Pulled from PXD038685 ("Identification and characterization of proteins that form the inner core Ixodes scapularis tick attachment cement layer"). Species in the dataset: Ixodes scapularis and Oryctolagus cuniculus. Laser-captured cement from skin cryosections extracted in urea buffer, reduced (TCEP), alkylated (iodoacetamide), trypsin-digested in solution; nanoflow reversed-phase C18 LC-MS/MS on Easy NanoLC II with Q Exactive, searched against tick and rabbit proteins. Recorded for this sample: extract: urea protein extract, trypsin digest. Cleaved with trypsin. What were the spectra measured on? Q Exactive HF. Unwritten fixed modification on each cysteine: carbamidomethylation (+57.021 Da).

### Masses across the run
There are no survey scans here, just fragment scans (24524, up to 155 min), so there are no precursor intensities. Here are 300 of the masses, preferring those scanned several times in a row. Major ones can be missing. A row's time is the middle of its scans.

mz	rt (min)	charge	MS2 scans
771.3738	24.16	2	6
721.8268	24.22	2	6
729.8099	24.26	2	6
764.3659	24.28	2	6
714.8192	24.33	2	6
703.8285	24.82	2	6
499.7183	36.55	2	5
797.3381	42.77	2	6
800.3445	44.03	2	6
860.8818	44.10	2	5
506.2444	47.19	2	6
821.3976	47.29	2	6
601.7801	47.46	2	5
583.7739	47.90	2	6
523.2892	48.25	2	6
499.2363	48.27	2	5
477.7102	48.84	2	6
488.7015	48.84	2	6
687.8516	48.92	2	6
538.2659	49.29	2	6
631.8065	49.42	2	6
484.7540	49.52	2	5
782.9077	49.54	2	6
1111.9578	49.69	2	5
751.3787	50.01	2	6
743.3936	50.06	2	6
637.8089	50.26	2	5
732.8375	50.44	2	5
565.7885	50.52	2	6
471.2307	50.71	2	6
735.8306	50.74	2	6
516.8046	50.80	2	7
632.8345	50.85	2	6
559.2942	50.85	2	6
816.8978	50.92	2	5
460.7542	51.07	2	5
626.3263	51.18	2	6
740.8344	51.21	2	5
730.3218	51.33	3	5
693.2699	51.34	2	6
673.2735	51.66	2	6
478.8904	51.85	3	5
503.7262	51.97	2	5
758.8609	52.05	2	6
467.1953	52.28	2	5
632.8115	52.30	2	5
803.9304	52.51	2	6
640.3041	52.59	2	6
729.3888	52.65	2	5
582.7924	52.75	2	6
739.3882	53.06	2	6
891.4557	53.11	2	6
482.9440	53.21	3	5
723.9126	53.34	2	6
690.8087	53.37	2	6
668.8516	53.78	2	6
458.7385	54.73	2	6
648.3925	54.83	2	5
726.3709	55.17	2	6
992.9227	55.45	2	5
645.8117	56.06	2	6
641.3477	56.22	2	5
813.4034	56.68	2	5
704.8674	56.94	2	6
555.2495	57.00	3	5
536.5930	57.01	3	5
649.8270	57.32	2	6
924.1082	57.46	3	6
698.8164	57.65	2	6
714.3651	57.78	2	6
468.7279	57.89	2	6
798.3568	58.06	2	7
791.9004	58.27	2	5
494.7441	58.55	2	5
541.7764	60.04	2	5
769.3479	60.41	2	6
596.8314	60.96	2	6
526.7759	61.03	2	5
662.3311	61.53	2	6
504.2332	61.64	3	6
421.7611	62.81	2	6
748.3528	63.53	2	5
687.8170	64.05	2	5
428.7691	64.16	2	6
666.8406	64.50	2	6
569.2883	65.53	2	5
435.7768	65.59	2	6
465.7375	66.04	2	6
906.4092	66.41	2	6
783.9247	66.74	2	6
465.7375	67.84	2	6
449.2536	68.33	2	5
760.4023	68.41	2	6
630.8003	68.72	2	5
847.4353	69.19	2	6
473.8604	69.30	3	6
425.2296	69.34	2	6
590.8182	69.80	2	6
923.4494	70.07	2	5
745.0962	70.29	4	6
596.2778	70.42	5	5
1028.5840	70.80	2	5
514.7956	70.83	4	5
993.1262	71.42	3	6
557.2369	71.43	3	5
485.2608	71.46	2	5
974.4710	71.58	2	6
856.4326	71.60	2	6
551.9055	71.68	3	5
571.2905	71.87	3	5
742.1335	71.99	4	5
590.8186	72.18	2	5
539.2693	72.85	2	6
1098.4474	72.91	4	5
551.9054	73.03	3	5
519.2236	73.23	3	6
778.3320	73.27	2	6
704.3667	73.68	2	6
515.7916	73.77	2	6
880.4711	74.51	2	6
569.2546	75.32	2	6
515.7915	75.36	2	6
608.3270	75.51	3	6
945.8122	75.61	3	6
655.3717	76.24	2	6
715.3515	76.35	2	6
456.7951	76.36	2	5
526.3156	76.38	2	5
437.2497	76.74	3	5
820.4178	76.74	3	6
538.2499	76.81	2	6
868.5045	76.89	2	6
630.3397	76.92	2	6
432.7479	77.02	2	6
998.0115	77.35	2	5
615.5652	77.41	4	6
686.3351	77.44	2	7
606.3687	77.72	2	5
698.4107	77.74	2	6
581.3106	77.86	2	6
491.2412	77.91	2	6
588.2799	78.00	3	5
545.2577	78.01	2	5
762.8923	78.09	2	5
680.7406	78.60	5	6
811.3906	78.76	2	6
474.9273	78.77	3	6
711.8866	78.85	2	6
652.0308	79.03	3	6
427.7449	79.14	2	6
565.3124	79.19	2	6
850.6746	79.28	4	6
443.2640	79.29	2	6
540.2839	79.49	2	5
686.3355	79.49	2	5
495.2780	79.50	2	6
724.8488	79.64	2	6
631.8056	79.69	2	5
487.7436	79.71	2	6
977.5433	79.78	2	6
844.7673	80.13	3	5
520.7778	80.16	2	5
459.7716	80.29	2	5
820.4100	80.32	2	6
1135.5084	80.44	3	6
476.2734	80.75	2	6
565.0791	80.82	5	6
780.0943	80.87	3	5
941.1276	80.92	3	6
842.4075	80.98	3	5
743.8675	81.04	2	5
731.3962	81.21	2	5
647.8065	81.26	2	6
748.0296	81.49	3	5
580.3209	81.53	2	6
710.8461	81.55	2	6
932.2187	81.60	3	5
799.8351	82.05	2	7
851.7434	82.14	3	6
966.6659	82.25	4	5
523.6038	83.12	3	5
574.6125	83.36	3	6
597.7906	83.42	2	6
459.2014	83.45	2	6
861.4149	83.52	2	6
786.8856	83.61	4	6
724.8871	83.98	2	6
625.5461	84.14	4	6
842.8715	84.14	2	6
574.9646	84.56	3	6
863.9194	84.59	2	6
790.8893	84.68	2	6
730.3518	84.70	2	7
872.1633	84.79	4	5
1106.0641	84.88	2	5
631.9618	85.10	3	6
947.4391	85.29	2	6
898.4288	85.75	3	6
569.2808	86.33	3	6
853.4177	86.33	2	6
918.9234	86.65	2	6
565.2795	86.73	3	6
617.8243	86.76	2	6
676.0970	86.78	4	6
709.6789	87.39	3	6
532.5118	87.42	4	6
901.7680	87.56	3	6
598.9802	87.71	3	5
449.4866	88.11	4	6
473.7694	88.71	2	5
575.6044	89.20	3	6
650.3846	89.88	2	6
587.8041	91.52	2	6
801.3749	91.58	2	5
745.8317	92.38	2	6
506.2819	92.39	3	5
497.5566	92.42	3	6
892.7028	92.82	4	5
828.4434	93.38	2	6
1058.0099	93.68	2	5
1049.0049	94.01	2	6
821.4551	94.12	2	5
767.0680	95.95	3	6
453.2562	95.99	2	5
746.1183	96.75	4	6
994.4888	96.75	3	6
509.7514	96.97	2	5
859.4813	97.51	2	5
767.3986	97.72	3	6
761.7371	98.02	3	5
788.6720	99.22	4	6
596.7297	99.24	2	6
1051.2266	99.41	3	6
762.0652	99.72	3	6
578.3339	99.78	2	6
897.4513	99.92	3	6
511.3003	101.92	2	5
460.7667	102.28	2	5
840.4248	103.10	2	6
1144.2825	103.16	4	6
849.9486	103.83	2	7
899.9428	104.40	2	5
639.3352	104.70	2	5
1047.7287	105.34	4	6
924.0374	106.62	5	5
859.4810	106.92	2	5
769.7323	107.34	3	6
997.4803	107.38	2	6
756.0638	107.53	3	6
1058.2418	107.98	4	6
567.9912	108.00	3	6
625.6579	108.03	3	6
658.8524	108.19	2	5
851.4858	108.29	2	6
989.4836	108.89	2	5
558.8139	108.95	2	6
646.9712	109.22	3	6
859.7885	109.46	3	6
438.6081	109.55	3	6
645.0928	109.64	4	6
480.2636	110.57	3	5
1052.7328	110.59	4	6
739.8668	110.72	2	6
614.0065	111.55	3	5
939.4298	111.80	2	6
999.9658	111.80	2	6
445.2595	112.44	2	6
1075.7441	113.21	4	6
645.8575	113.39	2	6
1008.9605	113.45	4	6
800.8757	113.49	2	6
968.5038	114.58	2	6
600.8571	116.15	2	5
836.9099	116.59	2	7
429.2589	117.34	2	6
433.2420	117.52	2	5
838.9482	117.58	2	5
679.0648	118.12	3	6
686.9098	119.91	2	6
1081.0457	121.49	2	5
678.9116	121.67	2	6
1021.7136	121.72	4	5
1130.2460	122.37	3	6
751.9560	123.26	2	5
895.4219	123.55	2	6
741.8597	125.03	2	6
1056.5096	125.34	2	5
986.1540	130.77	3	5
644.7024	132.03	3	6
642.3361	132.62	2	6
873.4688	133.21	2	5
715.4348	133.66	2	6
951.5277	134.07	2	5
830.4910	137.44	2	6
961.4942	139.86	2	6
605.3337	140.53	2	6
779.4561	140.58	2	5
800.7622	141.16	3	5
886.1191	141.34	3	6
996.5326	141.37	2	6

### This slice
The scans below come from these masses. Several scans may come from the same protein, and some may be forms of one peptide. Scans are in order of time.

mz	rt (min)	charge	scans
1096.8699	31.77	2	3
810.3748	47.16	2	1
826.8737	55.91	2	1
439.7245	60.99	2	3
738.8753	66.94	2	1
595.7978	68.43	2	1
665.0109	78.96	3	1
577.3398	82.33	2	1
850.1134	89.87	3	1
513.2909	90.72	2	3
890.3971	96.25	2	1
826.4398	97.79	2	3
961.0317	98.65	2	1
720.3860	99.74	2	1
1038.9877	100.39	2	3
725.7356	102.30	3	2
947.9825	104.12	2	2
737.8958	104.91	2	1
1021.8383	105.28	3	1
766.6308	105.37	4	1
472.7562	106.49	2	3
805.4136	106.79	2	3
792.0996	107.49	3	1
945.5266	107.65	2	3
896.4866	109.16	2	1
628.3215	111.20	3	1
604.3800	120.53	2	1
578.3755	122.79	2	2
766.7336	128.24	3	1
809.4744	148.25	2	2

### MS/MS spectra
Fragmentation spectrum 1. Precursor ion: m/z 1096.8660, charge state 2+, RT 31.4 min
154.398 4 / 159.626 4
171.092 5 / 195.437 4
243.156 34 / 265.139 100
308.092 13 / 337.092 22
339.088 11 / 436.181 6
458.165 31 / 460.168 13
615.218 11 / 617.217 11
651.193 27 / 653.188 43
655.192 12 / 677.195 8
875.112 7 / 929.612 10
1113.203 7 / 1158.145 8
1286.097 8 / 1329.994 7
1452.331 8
Candidate: no reliable match

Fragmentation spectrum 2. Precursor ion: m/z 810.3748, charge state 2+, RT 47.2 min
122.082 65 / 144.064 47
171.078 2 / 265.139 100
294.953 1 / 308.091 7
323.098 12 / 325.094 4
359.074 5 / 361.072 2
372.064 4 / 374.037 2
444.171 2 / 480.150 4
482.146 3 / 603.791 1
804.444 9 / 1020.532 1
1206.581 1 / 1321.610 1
Candidate: (+42.01)-GAQDGESEPEQFRK (0.90)
Assigned peaks:
804.444	y6
171.078	b2
1206.581	y10
603.791	y10^2+
1321.610	y11

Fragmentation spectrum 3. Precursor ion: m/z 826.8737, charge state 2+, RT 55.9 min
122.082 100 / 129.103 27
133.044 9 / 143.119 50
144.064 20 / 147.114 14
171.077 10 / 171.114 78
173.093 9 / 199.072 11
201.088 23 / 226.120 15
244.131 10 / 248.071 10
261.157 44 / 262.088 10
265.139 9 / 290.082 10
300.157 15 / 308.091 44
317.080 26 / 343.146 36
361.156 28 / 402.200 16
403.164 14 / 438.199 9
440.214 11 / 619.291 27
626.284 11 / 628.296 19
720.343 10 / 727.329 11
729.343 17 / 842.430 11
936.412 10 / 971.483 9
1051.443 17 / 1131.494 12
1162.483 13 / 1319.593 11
Candidate: CSIIQDSETPTNCK (0.98)
Assigned peaks:
343.146	b3-H2O
361.156	b3
619.291	y5
129.103	y1-H2O
1051.443	y9
300.157	TPT internal
147.114	y1
1162.483	y10-NH3
936.412	y8
248.071	b2
720.343	y6
133.044	a1

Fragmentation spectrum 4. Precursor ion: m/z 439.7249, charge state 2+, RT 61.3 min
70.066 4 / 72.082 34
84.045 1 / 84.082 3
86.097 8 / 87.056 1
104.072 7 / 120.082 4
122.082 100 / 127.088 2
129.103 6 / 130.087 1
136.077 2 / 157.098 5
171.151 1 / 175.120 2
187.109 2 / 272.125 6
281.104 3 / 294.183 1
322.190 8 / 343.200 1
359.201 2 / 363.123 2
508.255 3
Candidate: VGDVADFR (0.99)
Assigned peaks:
72.082	V immonium
322.190	y2
272.125	b3
129.103	a2
157.098	b2
120.082	F immonium
508.255	y4
175.120	y1

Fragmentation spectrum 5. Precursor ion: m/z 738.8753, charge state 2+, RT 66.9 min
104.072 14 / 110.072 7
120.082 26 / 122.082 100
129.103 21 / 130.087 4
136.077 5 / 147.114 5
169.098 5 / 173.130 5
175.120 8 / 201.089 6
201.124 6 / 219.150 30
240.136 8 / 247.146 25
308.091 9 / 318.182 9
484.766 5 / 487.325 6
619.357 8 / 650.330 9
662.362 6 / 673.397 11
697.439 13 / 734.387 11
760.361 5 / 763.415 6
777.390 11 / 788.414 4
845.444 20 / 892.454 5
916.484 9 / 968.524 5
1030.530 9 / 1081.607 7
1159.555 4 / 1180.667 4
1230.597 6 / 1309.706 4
Candidate: VFAENAGDGELQVK (0.99)
Assigned peaks:
219.150	a2
120.082	F immonium
247.146	b2
129.103	y1-H2O
845.444	y8
673.397	y6
1030.530	y10
318.182	b3
916.484	y9
1230.597	y12
487.325	y4
147.114	y1
1159.555	y11
130.087	y1-NH3
788.414	y7

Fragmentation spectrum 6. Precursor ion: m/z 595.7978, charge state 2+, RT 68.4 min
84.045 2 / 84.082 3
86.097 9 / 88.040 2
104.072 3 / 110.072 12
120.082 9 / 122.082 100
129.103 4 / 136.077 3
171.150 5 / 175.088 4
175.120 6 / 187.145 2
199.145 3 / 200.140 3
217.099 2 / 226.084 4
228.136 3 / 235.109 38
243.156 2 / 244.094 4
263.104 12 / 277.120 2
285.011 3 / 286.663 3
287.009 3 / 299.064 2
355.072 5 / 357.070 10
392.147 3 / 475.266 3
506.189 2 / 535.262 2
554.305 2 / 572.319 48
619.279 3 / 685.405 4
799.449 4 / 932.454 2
Candidate: DFENLPSNVR (0.99)
Assigned peaks:
572.319	y5
235.109	a2
263.104	b2
120.082	F immonium
86.097	L/I immonium
175.120	y1
799.449	y7
685.405	y6
226.084	EN-H2O internal
244.094	EN internal
392.147	b3
200.140	NL-CO internal
475.266	y4
619.279	b5
228.136	NL internal
286.663	y5^2+
506.189	b4
88.040	a1
277.120	FE internal
84.045	E-H2O immonium
554.305	y5-H2O

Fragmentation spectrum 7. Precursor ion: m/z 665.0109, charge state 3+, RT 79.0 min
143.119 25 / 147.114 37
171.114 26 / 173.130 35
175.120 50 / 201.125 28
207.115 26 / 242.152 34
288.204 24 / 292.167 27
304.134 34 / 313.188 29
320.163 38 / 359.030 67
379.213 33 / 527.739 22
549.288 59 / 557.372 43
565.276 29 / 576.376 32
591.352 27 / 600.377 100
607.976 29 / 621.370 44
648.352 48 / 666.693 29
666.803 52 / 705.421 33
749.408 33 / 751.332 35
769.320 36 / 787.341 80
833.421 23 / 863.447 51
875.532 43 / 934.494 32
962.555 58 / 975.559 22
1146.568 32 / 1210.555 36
Candidate: SFAGHDTAPFSGLETSLKK (0.90)
Assigned peaks:
787.341	b8
962.555	y9
875.532	y8
147.114	y1
705.421	y6
576.376	y5
207.115	a2

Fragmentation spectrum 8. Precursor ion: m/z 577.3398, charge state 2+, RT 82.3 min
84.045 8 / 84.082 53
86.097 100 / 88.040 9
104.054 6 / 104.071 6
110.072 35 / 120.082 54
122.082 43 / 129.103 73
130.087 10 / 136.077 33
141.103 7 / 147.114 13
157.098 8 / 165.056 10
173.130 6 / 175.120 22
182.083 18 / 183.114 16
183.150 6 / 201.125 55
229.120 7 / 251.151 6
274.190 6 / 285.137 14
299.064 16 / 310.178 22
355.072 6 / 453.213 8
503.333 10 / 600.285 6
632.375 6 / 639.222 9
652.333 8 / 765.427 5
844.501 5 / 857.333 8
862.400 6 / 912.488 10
Candidate: KLFIGGLDYK (0.99)
Assigned peaks:
86.097	L/I immonium
129.103	y1-H2O
120.082	F immonium
84.082	K-NH3 immonium
136.077	Y immonium
310.178	y2
147.114	y1
912.488	y8
130.087	y1-NH3
88.040	D immonium
652.333	y6
844.501	b8
765.427	y7

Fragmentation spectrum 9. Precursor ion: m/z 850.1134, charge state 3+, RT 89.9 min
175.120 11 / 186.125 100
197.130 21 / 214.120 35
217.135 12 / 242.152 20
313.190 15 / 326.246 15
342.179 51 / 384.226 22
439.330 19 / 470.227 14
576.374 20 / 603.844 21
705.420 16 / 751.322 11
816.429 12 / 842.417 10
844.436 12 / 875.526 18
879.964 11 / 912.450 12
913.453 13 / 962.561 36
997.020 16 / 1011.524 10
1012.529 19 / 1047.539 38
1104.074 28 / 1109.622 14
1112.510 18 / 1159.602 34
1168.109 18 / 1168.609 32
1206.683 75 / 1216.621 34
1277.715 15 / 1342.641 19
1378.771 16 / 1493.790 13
Relative to scan 7, this peptide measures about 555.31 Da heavier. Shared peaks include that scan's y5, y6, y8 and y9. Shifted by that mass: that scan's b8 to 1342.641 (b13 here).
Candidate: NVQLTSFAGHDTAPFSGLETSLKK (0.99)
Assigned peaks:
186.125	a2
1206.683	y11
342.179	b3
1047.539	y20^2+
962.561	y9
214.120	b2
1159.602	y22-NH3^2+
1168.609	y22^2+ iso1
1104.074	y21^2+
603.844	y11^2+
576.374	y5
242.152	QL internal
1342.641	b13
875.526	y8
1168.109	y22^2+
997.020	y19^2+
705.420	y6
1378.771	y13
1277.715	y12
1109.622	y10
1493.790	y14
913.453	b18-H2O^2+
844.436	y16^2+
879.964	y17^2+

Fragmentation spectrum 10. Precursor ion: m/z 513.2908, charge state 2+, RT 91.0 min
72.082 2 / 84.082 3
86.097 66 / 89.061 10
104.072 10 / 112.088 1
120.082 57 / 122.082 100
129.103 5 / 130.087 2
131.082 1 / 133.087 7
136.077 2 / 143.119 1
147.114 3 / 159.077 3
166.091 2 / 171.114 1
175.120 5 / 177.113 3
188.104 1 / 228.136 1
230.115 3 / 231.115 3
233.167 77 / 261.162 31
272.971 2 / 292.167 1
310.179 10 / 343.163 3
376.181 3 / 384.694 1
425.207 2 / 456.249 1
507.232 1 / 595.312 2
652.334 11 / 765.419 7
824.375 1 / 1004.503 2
Relative to scan 8, the neutral mass is about 128.10 Da lighter. Recurring here: that scan's y1, y2, y6 and y7.
Candidate: LFIGGLDYK (0.99)
Assigned peaks:
233.167	a2
86.097	L/I immonium
120.082	F immonium
261.162	b2
652.334	y6
310.179	y2
765.419	y7
129.103	y1-H2O
147.114	y1
84.082	K-NH3 immonium
343.163	GGLD internal
136.077	Y immonium
595.312	y5
425.207	y3
130.087	y1-NH3
228.136	IGG internal
143.119	IG-CO internal
171.114	IG internal
292.167	y2-H2O

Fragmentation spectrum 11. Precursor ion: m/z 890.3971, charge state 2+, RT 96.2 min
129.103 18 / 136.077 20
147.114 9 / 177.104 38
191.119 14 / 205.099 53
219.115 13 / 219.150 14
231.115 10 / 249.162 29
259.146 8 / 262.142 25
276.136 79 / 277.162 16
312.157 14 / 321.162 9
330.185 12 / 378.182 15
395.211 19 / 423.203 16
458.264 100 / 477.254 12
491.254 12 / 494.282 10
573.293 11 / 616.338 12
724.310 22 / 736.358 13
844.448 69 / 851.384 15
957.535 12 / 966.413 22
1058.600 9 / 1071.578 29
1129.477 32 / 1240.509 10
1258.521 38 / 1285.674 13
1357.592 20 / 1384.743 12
Candidate: GFAFVEYDDYDPVDK (0.99)
Assigned peaks:
458.264	y4
276.136	b3
205.099	b2
1258.521	y10
177.104	a2
1129.477	y9
262.142	y2
966.413	y8
1357.592	y11
136.077	Y immonium
395.211	a4
129.103	y1-H2O
423.203	b4
851.384	y7
312.157	DPV internal
191.119	FA-CO internal
219.115	FA internal
736.358	y6
573.293	y5
1240.509	y10-H2O
147.114	y1

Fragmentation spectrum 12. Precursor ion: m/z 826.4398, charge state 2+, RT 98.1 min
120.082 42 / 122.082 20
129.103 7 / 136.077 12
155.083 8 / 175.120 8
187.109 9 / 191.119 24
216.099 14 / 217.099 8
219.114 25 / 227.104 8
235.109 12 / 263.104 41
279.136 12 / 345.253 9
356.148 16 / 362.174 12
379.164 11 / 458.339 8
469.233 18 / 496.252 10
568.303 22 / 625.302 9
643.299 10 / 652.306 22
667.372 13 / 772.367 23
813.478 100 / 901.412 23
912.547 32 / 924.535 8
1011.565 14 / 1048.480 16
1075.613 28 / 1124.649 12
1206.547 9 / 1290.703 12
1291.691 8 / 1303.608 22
Candidate: FDVSQYVPEEIVVK (0.99)
Assigned peaks:
813.478	y7
120.082	F immonium
263.104	b2
912.547	y8
1075.613	y9
568.303	PEEIV internal
469.233	PEEI internal
1048.480	b9-NH3
356.148	PEE internal
216.099	SQ internal
667.372	PEEIVV internal
362.174	b3
235.109	a2
136.077	Y immonium
1290.703	y11
379.164	SQY internal
187.109	VS internal
345.253	y3
458.339	y4
227.104	PE internal
129.103	y1-H2O
Probable second peptide in the scan: FAEPGTFEFEFSSR, charge 2, m/z 825.88; its peaks: y1 175.120, b2 219.114, y4 496.252, y5 625.302, y6 772.367, y7 901.412, y10 1206.547, y11 1303.608

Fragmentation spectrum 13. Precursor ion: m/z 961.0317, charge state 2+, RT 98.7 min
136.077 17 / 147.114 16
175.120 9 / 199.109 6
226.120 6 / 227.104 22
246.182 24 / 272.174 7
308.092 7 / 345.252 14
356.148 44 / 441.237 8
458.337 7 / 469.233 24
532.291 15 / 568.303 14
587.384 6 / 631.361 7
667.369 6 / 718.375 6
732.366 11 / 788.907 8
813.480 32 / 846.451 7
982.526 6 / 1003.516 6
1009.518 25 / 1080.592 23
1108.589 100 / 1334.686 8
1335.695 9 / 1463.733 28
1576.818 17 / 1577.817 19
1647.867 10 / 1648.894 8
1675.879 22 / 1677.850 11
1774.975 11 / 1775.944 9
Compared with scan 12, this peptide measures about 269.18 Da heavier. The peaks in common include scan 12's y3, y4 and y7. Shifted by that mass: scan 12's b2 to 532.291 (b4 here), b3 to 631.361 (b5 here).
Candidate: LRFDVSQYVPEEIVVK (0.99)
Assigned peaks:
1108.589	b9
356.148	PEE internal
813.480	y7
1463.733	b12
1009.518	b8
469.233	PEEI internal
246.182	y2
1080.592	a9
1675.879	b14
227.104	PE internal
1577.817	b13 iso1
136.077	Y immonium
1576.818	b13
147.114	y1
532.291	b4
345.252	y3
568.303	PEEIV internal
732.366	b12^2+
1335.695	b11 iso1
788.907	b13^2+
1334.686	b11
458.337	y4
846.451	b7
631.361	b5
667.369	PEEIVV internal
199.109	PE-CO internal
587.384	y5

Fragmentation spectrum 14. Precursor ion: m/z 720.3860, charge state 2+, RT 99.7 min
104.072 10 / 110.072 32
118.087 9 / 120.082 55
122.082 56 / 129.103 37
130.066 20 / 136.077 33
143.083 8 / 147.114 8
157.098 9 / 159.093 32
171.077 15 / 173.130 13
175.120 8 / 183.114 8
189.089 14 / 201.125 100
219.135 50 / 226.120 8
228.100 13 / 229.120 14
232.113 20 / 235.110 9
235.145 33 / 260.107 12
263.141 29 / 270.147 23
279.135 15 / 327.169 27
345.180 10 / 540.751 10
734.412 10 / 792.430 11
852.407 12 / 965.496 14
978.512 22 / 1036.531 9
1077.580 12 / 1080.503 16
Candidate: not identified

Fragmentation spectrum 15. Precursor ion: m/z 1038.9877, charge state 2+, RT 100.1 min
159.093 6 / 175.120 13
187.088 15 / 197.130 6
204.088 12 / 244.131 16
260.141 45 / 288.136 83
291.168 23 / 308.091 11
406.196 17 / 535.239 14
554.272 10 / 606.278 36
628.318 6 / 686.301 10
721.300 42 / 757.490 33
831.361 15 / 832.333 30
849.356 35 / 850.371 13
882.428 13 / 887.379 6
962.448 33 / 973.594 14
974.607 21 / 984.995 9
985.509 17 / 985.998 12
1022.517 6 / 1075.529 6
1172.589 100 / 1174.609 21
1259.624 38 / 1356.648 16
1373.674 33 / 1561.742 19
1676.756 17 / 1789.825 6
Candidate: TWLDGMNSPLIQDAEDGSK (0.99)
Assigned peaks:
1172.589	y11
288.136	b2
260.141	a2
721.300	y7
1259.624	y12
606.278	y6
849.356	y8
1373.674	y13
962.448	y9
832.333	y8-NH3
291.168	y3
1561.742	y15
406.196	y4
1676.756	y16
831.361	y8-H2O
535.239	y5
686.301	b6-H2O
159.093	W immonium
1789.825	y17
1075.529	y10
887.379	b8-H2O

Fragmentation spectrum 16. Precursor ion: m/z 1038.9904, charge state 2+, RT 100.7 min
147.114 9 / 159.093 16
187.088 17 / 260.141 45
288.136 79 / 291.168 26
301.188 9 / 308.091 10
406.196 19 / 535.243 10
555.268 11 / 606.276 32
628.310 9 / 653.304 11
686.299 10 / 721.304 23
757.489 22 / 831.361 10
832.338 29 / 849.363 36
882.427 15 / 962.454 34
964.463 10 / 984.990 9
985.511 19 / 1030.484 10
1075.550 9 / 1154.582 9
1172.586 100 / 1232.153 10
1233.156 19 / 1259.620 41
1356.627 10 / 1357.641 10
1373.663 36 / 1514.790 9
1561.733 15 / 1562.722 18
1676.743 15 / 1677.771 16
The same precursor as scan 15. Recurring here: scan 15's y7, y8, y9, y11, y12, y13, y15 and y16.
Candidate: TWLDGMNSPLIQDAEDGSK (0.99)
Assigned peaks:
1172.586	y11
288.136	b2
260.141	a2
1259.620	y12
849.363	y8
1373.663	y13
962.454	y9
606.276	y6
832.338	y8-NH3
291.168	y3
721.304	y7
406.196	y4
159.093	W immonium
1676.743	y16
1561.733	y15
686.299	b6-H2O
535.243	y5
831.361	y8-H2O
1357.641	y13-NH3 iso1
1356.627	y13-NH3
1030.484	precursor-NH3^2+
1154.582	y11-H2O
147.114	y1

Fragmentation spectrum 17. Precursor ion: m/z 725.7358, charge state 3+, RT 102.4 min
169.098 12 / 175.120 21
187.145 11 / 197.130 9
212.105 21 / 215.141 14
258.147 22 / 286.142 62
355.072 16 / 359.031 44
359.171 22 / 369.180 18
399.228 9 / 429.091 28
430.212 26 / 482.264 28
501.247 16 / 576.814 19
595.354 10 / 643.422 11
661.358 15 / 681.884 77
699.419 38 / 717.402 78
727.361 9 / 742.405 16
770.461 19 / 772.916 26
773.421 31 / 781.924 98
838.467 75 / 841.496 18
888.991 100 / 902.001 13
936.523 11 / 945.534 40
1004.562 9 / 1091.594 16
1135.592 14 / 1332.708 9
Candidate: DGILTIEAPLPALEAPNRER (0.90)
Assigned peaks:
888.991	y16^2+
781.924	y14^2+
717.402	y13^2+
681.884	y12^2+
838.467	y15^2+
286.142	b3
945.534	y17^2+
773.421	y14-H2O^2+ iso1
482.264	b5-H2O
772.916	y14-H2O^2+
258.147	a3
212.105	PN internal
175.120	y1
576.814	y10^2+
742.405	b7
215.141	LT internal
1135.592	y10-NH3
169.098	AP internal
187.145	LT-CO internal
936.523	b18^2+
595.354	b6-H2O
399.228	b4
197.130	LT-H2O internal

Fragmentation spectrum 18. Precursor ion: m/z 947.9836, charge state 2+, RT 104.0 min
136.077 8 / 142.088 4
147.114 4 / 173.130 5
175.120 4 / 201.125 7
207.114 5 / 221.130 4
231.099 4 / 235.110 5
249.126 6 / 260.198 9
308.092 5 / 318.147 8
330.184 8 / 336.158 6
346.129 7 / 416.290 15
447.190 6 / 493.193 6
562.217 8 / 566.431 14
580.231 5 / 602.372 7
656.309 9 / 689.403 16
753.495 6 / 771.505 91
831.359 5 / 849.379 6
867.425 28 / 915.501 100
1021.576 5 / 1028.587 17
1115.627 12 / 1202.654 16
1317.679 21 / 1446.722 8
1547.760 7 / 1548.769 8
Candidate: ISFTEDSSLPESWGVLK (0.99)
Assigned peaks:
915.501	y8
1317.679	y12
1028.587	y9
1202.654	y11
689.403	y6
416.290	y4
1115.627	y10
260.198	y2
656.309	PESWGV internal
318.147	SFT-H2O internal
330.184	b3-H2O
1446.722	y13
1548.769	y14 iso1
1547.760	y14
602.372	y5
201.125	b2
346.129	TED internal
249.126	FT internal
336.158	SFT internal
207.114	SF-CO internal
235.110	SF internal
173.130	a2
147.114	y1
231.099	TE internal
221.130	FT-CO internal

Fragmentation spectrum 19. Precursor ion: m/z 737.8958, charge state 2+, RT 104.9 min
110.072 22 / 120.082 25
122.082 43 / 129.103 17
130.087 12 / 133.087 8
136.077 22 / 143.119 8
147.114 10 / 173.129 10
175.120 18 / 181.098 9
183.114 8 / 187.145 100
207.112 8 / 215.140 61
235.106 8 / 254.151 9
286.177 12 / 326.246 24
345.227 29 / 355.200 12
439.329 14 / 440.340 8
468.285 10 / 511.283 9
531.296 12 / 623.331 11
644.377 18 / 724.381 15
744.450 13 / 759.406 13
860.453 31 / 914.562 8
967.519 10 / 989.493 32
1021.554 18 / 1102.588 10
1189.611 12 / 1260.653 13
Candidate: TLASLETDLADGLR (0.99)
Assigned peaks:
187.145	a2
215.140	b2
989.493	y9
860.453	y8
345.227	y3
644.377	y6
175.120	y1
759.406	y7
1260.653	y12
531.296	y5
1189.611	y11
355.200	b4-H2O
286.177	b3
468.285	b5-H2O
1102.588	y10

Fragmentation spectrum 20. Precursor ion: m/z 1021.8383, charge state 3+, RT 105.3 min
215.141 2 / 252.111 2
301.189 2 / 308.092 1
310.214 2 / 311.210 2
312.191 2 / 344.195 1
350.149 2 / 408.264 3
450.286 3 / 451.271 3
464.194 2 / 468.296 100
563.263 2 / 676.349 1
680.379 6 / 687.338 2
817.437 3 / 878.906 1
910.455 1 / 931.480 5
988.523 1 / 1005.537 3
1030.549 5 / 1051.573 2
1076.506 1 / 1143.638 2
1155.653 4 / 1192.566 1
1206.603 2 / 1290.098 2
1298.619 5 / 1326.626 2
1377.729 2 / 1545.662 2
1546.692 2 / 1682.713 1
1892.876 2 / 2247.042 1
Candidate: LTLFDNPLHCDCSLSFIVNHPDPPVR (0.90)
Assigned peaks:
468.296	y4
680.379	y6
931.480	y8
1298.619	b22^2+
1030.549	y9
450.286	y4-H2O
451.271	y4-NH3
817.437	y7
215.141	b2
310.214	b3-H2O
1143.638	y10
464.194	NHPD internal
350.149	HPD internal
1377.729	y12
1051.573	b9
1290.098	b22-NH3^2+
1326.626	b11
687.338	b6-NH3
252.111	NH internal
1192.566	b20^2+

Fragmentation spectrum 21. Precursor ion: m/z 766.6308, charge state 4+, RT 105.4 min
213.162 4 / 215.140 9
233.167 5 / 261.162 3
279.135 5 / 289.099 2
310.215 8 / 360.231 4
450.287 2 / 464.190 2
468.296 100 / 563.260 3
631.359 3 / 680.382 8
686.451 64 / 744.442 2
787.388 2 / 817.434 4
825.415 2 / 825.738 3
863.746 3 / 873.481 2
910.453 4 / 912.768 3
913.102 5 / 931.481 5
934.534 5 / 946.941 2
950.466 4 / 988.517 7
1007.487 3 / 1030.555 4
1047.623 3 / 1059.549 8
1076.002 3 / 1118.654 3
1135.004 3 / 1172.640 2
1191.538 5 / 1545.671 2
The same neutral mass as scan 20, in a different charge state and at about the same time. Recurring here: that scan's b2, y4, y6, y7, y8 and y9.
Candidate: LTLFDNPLHCDCSLSFIVNHPDPPVR (0.90)
Assigned peaks:
468.296	y4
215.140	b2
680.382	y6
310.215	b3-H2O
913.102	y23^3+ iso1
233.167	LF-CO internal
931.481	y8
360.231	FIV internal
950.466	y24^3+
1030.555	y9
213.162	IV internal
817.434	y7
261.162	LF internal
863.746	y22^3+
912.768	y23^3+
464.190	NHPD internal
825.415	y21^3+
450.287	y4-H2O
787.388	y20^3+

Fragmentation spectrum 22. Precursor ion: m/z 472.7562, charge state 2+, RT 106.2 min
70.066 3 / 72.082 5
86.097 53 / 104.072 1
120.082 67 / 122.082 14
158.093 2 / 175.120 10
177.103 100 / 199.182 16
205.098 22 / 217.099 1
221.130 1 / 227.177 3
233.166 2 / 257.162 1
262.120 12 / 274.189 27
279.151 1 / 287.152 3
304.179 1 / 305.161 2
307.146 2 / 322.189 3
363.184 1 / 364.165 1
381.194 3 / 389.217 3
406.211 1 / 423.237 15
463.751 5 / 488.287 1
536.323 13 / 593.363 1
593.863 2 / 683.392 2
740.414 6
Candidate: GFGFITFR (0.99)
Assigned peaks:
177.103	a2
120.082	F immonium
86.097	L/I immonium
205.098	b2
423.237	y3
536.323	y4
262.120	b3
175.120	y1
740.414	y6
463.751	precursor-H2O^2+
322.189	y2
158.093	y1-NH3
683.392	y5
305.161	y2-NH3
304.179	y2-H2O
406.211	y3-NH3

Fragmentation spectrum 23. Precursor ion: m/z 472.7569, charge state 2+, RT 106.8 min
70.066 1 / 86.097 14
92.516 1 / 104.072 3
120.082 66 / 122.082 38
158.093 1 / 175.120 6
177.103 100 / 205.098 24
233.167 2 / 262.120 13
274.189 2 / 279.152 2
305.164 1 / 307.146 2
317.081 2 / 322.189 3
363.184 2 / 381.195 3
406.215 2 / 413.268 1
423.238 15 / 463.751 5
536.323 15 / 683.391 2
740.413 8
Same precursor as scan 22. Shared peaks include scan 22's b2, b3, y1, y2, y3, y4, y5 and y6.
Candidate: GFGFITFR (0.99)
Assigned peaks:
177.103	a2
120.082	F immonium
205.098	b2
536.323	y4
423.238	y3
86.097	L/I immonium
262.120	b3
740.413	y6
175.120	y1
463.751	precursor-H2O^2+
322.189	y2
683.391	y5
406.215	y3-NH3
305.164	y2-NH3
158.093	y1-NH3

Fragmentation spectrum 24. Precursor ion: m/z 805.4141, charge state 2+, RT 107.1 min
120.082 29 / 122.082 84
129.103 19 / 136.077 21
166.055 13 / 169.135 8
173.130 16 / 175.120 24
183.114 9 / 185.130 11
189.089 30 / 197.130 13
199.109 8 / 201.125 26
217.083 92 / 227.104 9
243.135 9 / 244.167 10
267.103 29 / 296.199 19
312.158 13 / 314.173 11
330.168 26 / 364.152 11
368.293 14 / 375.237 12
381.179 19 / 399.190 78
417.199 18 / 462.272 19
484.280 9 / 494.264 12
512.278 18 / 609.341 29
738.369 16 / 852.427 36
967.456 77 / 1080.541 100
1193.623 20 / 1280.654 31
Candidate: SELSILDNEFSSIR (0.99)
Assigned peaks:
1080.541	y9
217.083	b2
399.190	b4-H2O
967.456	y8
852.427	y7
1280.654	y11
189.089	a2
609.341	y5
120.082	F immonium
201.125	LS internal
330.168	b3
175.120	y1
1193.623	y10
462.272	y4
512.278	b5-H2O
417.199	b4
173.130	LS-CO internal
312.158	b3-H2O
375.237	y3
364.152	EFS internal
243.135	EL internal
183.114	LS-H2O internal

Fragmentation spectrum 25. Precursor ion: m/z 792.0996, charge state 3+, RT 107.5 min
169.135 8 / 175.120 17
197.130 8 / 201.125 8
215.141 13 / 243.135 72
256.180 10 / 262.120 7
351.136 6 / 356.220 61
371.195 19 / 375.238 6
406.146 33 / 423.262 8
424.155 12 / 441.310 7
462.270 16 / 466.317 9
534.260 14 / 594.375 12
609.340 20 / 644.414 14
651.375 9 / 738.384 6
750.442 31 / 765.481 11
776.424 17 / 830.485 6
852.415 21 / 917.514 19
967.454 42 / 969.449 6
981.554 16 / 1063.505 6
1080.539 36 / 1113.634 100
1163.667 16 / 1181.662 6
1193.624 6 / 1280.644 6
Compared with scan 24, this peptide measures about 764.46 Da heavier. The peaks in common include scan 24's y1, y3, y4, y5, y8, y9 and y10. Moved by the same mass: scan 24's b2 to 981.554 (b8 here), b4 to 1181.662 (b10 here).
Candidate: RVPIQK(+43.01)SELSILDNEFSSIR (0.90)
Assigned peaks:
967.454	y8
1080.539	y9
609.340	y5
175.120	y1
1163.667	b10-H2O
981.554	b8
462.270	y4
594.375	b5
765.481	b6
256.180	b2
466.317	b4
1193.624	y10
375.238	y3
738.384	y6
1063.505	y9-NH3
1181.662	b10

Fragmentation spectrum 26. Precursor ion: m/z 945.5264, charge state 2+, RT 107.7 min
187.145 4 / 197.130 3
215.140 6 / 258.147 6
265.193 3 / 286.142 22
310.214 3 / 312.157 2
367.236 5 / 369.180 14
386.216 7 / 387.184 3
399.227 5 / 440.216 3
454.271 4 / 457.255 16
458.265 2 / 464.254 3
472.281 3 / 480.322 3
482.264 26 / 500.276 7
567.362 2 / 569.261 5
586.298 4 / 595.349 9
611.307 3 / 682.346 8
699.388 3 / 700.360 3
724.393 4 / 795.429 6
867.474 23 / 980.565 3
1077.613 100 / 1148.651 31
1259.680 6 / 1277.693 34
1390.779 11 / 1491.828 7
Candidate: DGILTIEAPLPALEAPNR (0.99)
Assigned peaks:
1077.613	y10
1277.693	y12
1148.651	y11
482.264	b5-H2O
867.474	y8
286.142	b3
457.255	y4
1390.779	y13
595.349	b6-H2O
386.216	y3
1491.828	y14
500.276	b5
1259.680	y12-H2O
795.429	b8-H2O
215.140	LT internal
258.147	a3
399.227	b4
187.145	LT-CO internal
724.393	b7-H2O
586.298	y5
197.130	LT-H2O internal
472.281	a5
699.388	y6
980.565	y9

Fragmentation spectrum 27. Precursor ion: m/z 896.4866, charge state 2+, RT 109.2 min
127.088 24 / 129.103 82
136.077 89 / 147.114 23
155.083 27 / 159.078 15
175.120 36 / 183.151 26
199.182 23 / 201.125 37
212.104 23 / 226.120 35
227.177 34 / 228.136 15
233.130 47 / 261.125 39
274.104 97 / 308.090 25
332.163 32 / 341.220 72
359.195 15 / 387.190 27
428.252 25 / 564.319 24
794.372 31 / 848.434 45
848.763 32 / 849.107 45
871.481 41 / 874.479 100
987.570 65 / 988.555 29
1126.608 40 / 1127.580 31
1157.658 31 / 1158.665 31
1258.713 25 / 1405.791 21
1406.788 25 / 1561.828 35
Candidate: SADIFTGILPSVYSPPK (0.99)
Assigned peaks:
874.479	y8
274.104	b3
136.077	Y immonium
129.103	y1-H2O
341.220	y3
987.570	y9
1158.665	y11 iso1
1157.658	y11
387.190	b4
428.252	y4
1406.788	y13 iso1
1258.713	y12
147.114	y1
1405.791	y13
159.078	b2
359.195	a4

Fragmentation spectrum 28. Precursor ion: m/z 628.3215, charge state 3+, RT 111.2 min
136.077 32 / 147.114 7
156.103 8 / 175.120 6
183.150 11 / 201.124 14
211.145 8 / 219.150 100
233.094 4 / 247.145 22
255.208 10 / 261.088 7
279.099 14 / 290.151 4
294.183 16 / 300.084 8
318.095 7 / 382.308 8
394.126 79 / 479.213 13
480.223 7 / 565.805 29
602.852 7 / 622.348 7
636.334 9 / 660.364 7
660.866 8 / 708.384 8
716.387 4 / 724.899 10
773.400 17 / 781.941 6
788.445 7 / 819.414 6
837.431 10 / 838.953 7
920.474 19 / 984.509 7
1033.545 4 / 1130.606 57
Candidate: FVYDDIPLFHNVEFK (0.99)
Assigned peaks:
219.150	a2
394.126	YDD internal
1130.606	y9
136.077	Y immonium
565.805	y9^2+
247.145	b2
920.474	y7
773.400	y6
294.183	y2
279.099	YD internal
183.150	IP-CO internal
636.334	y5
211.145	IP internal
708.384	PLFHNV internal
480.223	HNVE internal
147.114	y1
622.348	y10^2+
1033.545	y8

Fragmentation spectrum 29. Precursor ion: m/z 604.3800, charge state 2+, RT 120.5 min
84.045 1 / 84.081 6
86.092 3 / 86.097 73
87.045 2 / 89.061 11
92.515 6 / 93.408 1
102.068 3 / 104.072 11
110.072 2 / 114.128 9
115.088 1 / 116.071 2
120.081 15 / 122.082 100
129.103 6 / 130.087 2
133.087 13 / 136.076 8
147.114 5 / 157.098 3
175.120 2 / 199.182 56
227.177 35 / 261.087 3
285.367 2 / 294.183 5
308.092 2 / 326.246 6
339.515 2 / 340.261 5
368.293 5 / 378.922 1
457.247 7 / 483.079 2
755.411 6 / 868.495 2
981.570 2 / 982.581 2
Candidate: LLLLNAIYFK (0.99)
Assigned peaks:
86.097	L/I immonium
199.182	a2
227.177	b2
120.081	F immonium
136.076	Y immonium
457.247	y3
129.103	y1-H2O
84.081	K-NH3 immonium
755.411	y6
340.261	b3
147.114	y1
294.183	y2
130.087	y1-NH3
868.495	y7

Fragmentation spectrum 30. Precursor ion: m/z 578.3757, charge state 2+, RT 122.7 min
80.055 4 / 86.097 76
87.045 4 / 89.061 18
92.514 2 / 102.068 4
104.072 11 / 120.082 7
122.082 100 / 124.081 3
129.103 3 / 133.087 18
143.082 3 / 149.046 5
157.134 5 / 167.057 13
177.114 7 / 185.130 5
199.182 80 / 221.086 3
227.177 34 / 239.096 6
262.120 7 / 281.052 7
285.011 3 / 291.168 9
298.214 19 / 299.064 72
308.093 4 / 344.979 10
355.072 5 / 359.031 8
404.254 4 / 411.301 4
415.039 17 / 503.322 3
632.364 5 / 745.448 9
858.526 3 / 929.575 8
Candidate: LIALIEVLSGK (0.99)
Assigned peaks:
199.182	a2
86.097	L/I immonium
227.177	b2
298.214	b3
745.448	y7
291.168	y3
929.575	y9
632.364	y6
157.134	IA-CO internal
185.130	IA internal
404.254	y4
411.301	b4
503.322	y5
858.526	y8
129.103	y1-H2O

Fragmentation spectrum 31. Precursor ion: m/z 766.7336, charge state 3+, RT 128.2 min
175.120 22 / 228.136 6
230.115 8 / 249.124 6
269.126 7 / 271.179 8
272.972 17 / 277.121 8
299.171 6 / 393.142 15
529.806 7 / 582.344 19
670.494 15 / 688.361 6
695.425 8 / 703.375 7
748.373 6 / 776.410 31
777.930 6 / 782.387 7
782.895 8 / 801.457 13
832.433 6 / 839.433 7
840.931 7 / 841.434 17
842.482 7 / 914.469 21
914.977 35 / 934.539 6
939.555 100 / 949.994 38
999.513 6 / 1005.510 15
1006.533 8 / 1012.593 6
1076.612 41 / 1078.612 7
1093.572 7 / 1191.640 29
Candidate: IGTQAFEFNVDHPFLFFIR (0.99)
Assigned peaks:
939.555	y7
1076.612	y8
949.994	y15^2+
914.977	y14^2+ iso1
776.410	y12^2+
1191.640	y9
175.120	y1
914.469	y14^2+
582.344	y4
1005.510	y16-NH3^2+
277.121	FE internal
271.179	y2-NH3
695.425	y5
230.115	TQ internal
842.482	y6
840.931	y13^2+
249.124	FE-CO internal
832.433	y13-NH3^2+

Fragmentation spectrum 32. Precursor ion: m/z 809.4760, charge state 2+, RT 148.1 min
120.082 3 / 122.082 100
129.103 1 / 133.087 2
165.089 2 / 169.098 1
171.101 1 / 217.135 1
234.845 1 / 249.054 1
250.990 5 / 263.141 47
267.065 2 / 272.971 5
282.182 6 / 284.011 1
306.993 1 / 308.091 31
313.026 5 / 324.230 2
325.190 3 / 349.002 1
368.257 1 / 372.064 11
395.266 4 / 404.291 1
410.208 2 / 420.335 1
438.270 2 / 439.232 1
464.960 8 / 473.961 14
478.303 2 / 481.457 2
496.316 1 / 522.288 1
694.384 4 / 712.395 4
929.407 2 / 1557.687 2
Candidate: no reliable match

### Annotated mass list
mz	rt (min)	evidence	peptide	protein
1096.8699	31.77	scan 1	unassigned	-
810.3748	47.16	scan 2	(+42.01)-GAQDGESEPEQFRK	Putative rna-binding protein musashi/mrna cleavage and polyadenylation factor i complex (A0A4D5RYF7)
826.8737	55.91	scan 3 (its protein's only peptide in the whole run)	CSIIQDSETPTNCK	Salivary lipocalin (B7QFD6) (rests on one peptide)
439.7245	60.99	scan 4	VGDVADFR	Putative actin-binding cytoskeleton protein filamin (A0A4D5RMD3)
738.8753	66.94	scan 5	VFAENAGDGELQVK	Putative actin-binding cytoskeleton protein filamin (A0A4D5RMD3)
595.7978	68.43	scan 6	DFENLPSNVR	Secreted protein, putative (B7QNY5)
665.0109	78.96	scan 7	SFAGHDTAPFSGLETSLKK	Secreted protein, putative (B7QNY5)
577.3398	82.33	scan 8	KLFIGGLDYK	Putative rna-binding protein musashi/mrna cleavage and polyadenylation factor i complex (A0A4D5RYF7)
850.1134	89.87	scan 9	NVQLTSFAGHDTAPFSGLETSLKK	Secreted protein, putative (B7QNY5)
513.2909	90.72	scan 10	LFIGGLDYK	Putative rna-binding protein musashi/mrna cleavage and polyadenylation factor i complex (A0A4D5RYF7)
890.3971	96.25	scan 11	GFAFVEYDDYDPVDK	Putative rna-binding protein musashi/mrna cleavage and polyadenylation factor i complex (A0A4D5RYF7)
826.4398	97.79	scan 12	FDVSQYVPEEIVVK	Heat shock protein 20.6, putative (B7PIN1)
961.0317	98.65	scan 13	LRFDVSQYVPEEIVVK	Heat shock protein 20.6, putative (B7PIN1)
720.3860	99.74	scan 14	unassigned	-
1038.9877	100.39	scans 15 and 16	TWLDGMNSPLIQDAEDGSK	Heat shock protein 20.6, putative (B7PIN1)
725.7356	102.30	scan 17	DGILTIEAPLPALEAPNRER	Heat shock protein 20.6, putative (B7PIN1)
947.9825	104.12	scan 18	ISFTEDSSLPESWGVLK	Secreted protein, putative (B7QNY5)
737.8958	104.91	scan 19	TLASLETDLADGLR	Putative actin-binding cytoskeleton protein filamin (A0A4D5RMD3)
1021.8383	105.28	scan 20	LTLFDNPLHCDCSLSFIVNHPDPPVR	Secreted protein, putative (B7QNY5)
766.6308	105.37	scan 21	LTLFDNPLHCDCSLSFIVNHPDPPVR	Secreted protein, putative (B7QNY5)
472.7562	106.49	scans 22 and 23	GFGFITFR	Putative rna-binding protein musashi/mrna cleavage and polyadenylation factor i complex (A0A4D5RYF7)
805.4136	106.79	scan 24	SELSILDNEFSSIR	Heat shock protein 20.6, putative (B7PIN1)
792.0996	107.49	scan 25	RVPIQK(+43.01)SELSILDNEFSSIR	Heat shock protein 20.6, putative (B7PIN1)
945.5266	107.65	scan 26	DGILTIEAPLPALEAPNR	Heat shock protein 20.6, putative (B7PIN1)
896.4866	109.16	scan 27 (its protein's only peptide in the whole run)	SADIFTGILPSVYSPPK	Alpha-mannosidase (A0A4D5REL5) (rests on one peptide)
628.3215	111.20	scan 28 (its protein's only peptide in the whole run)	FVYDDIPLFHNVEFK	Selenoprotein M (A0A4D5S5G5) (rests on one peptide)
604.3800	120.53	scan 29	LLLLNAIYFK	Serpin-1, putative (B7QL31)
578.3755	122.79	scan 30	LIALIEVLSGK	Putative actin-binding cytoskeleton protein filamin (A0A4D5RMD3)
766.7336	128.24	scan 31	IGTQAFEFNVDHPFLFFIR	Serpin-1, putative (B7QL31)
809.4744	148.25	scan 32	unassigned	-

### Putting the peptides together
- Scans 2, 8, 10, 11, 22 and 23: 5 peptides of Putative rna-binding protein musashi/mrna cleavage and polyadenylation factor i complex (A0A4D5RYF7). These scans cover residues 2-24, 56-63 and 147-161 of its 309 residues.
- Scans 4, 5, 19 and 30: 4 peptides of Putative actin-binding cytoskeleton protein filamin (A0A4D5RMD3). These scans cover residues 54-78 and 490-511 of its 774 residues.
- Scans 6, 7, 9, 18, 20 and 21: 5 peptides of Secreted protein, putative (IscW_ISCW015203, B7QNY5). These scans cover residues 161-201, 222-231 and 332-357 of its 383 residues.
- Scans 12, 13, 15, 16, 17, 24, 25 and 26: 7 peptides of Heat shock protein 20.6, putative (IscW_ISCW017709, B7PIN1). These scans cover residues 6-25, 70-88, 92-107 and 154-173 of its 180 residues.
- Scans 29 and 31: 2 peptides of Serpin-1, putative (8042874, B7QL31). These scans cover residues 179-188 and 358-376 of its 390 residues.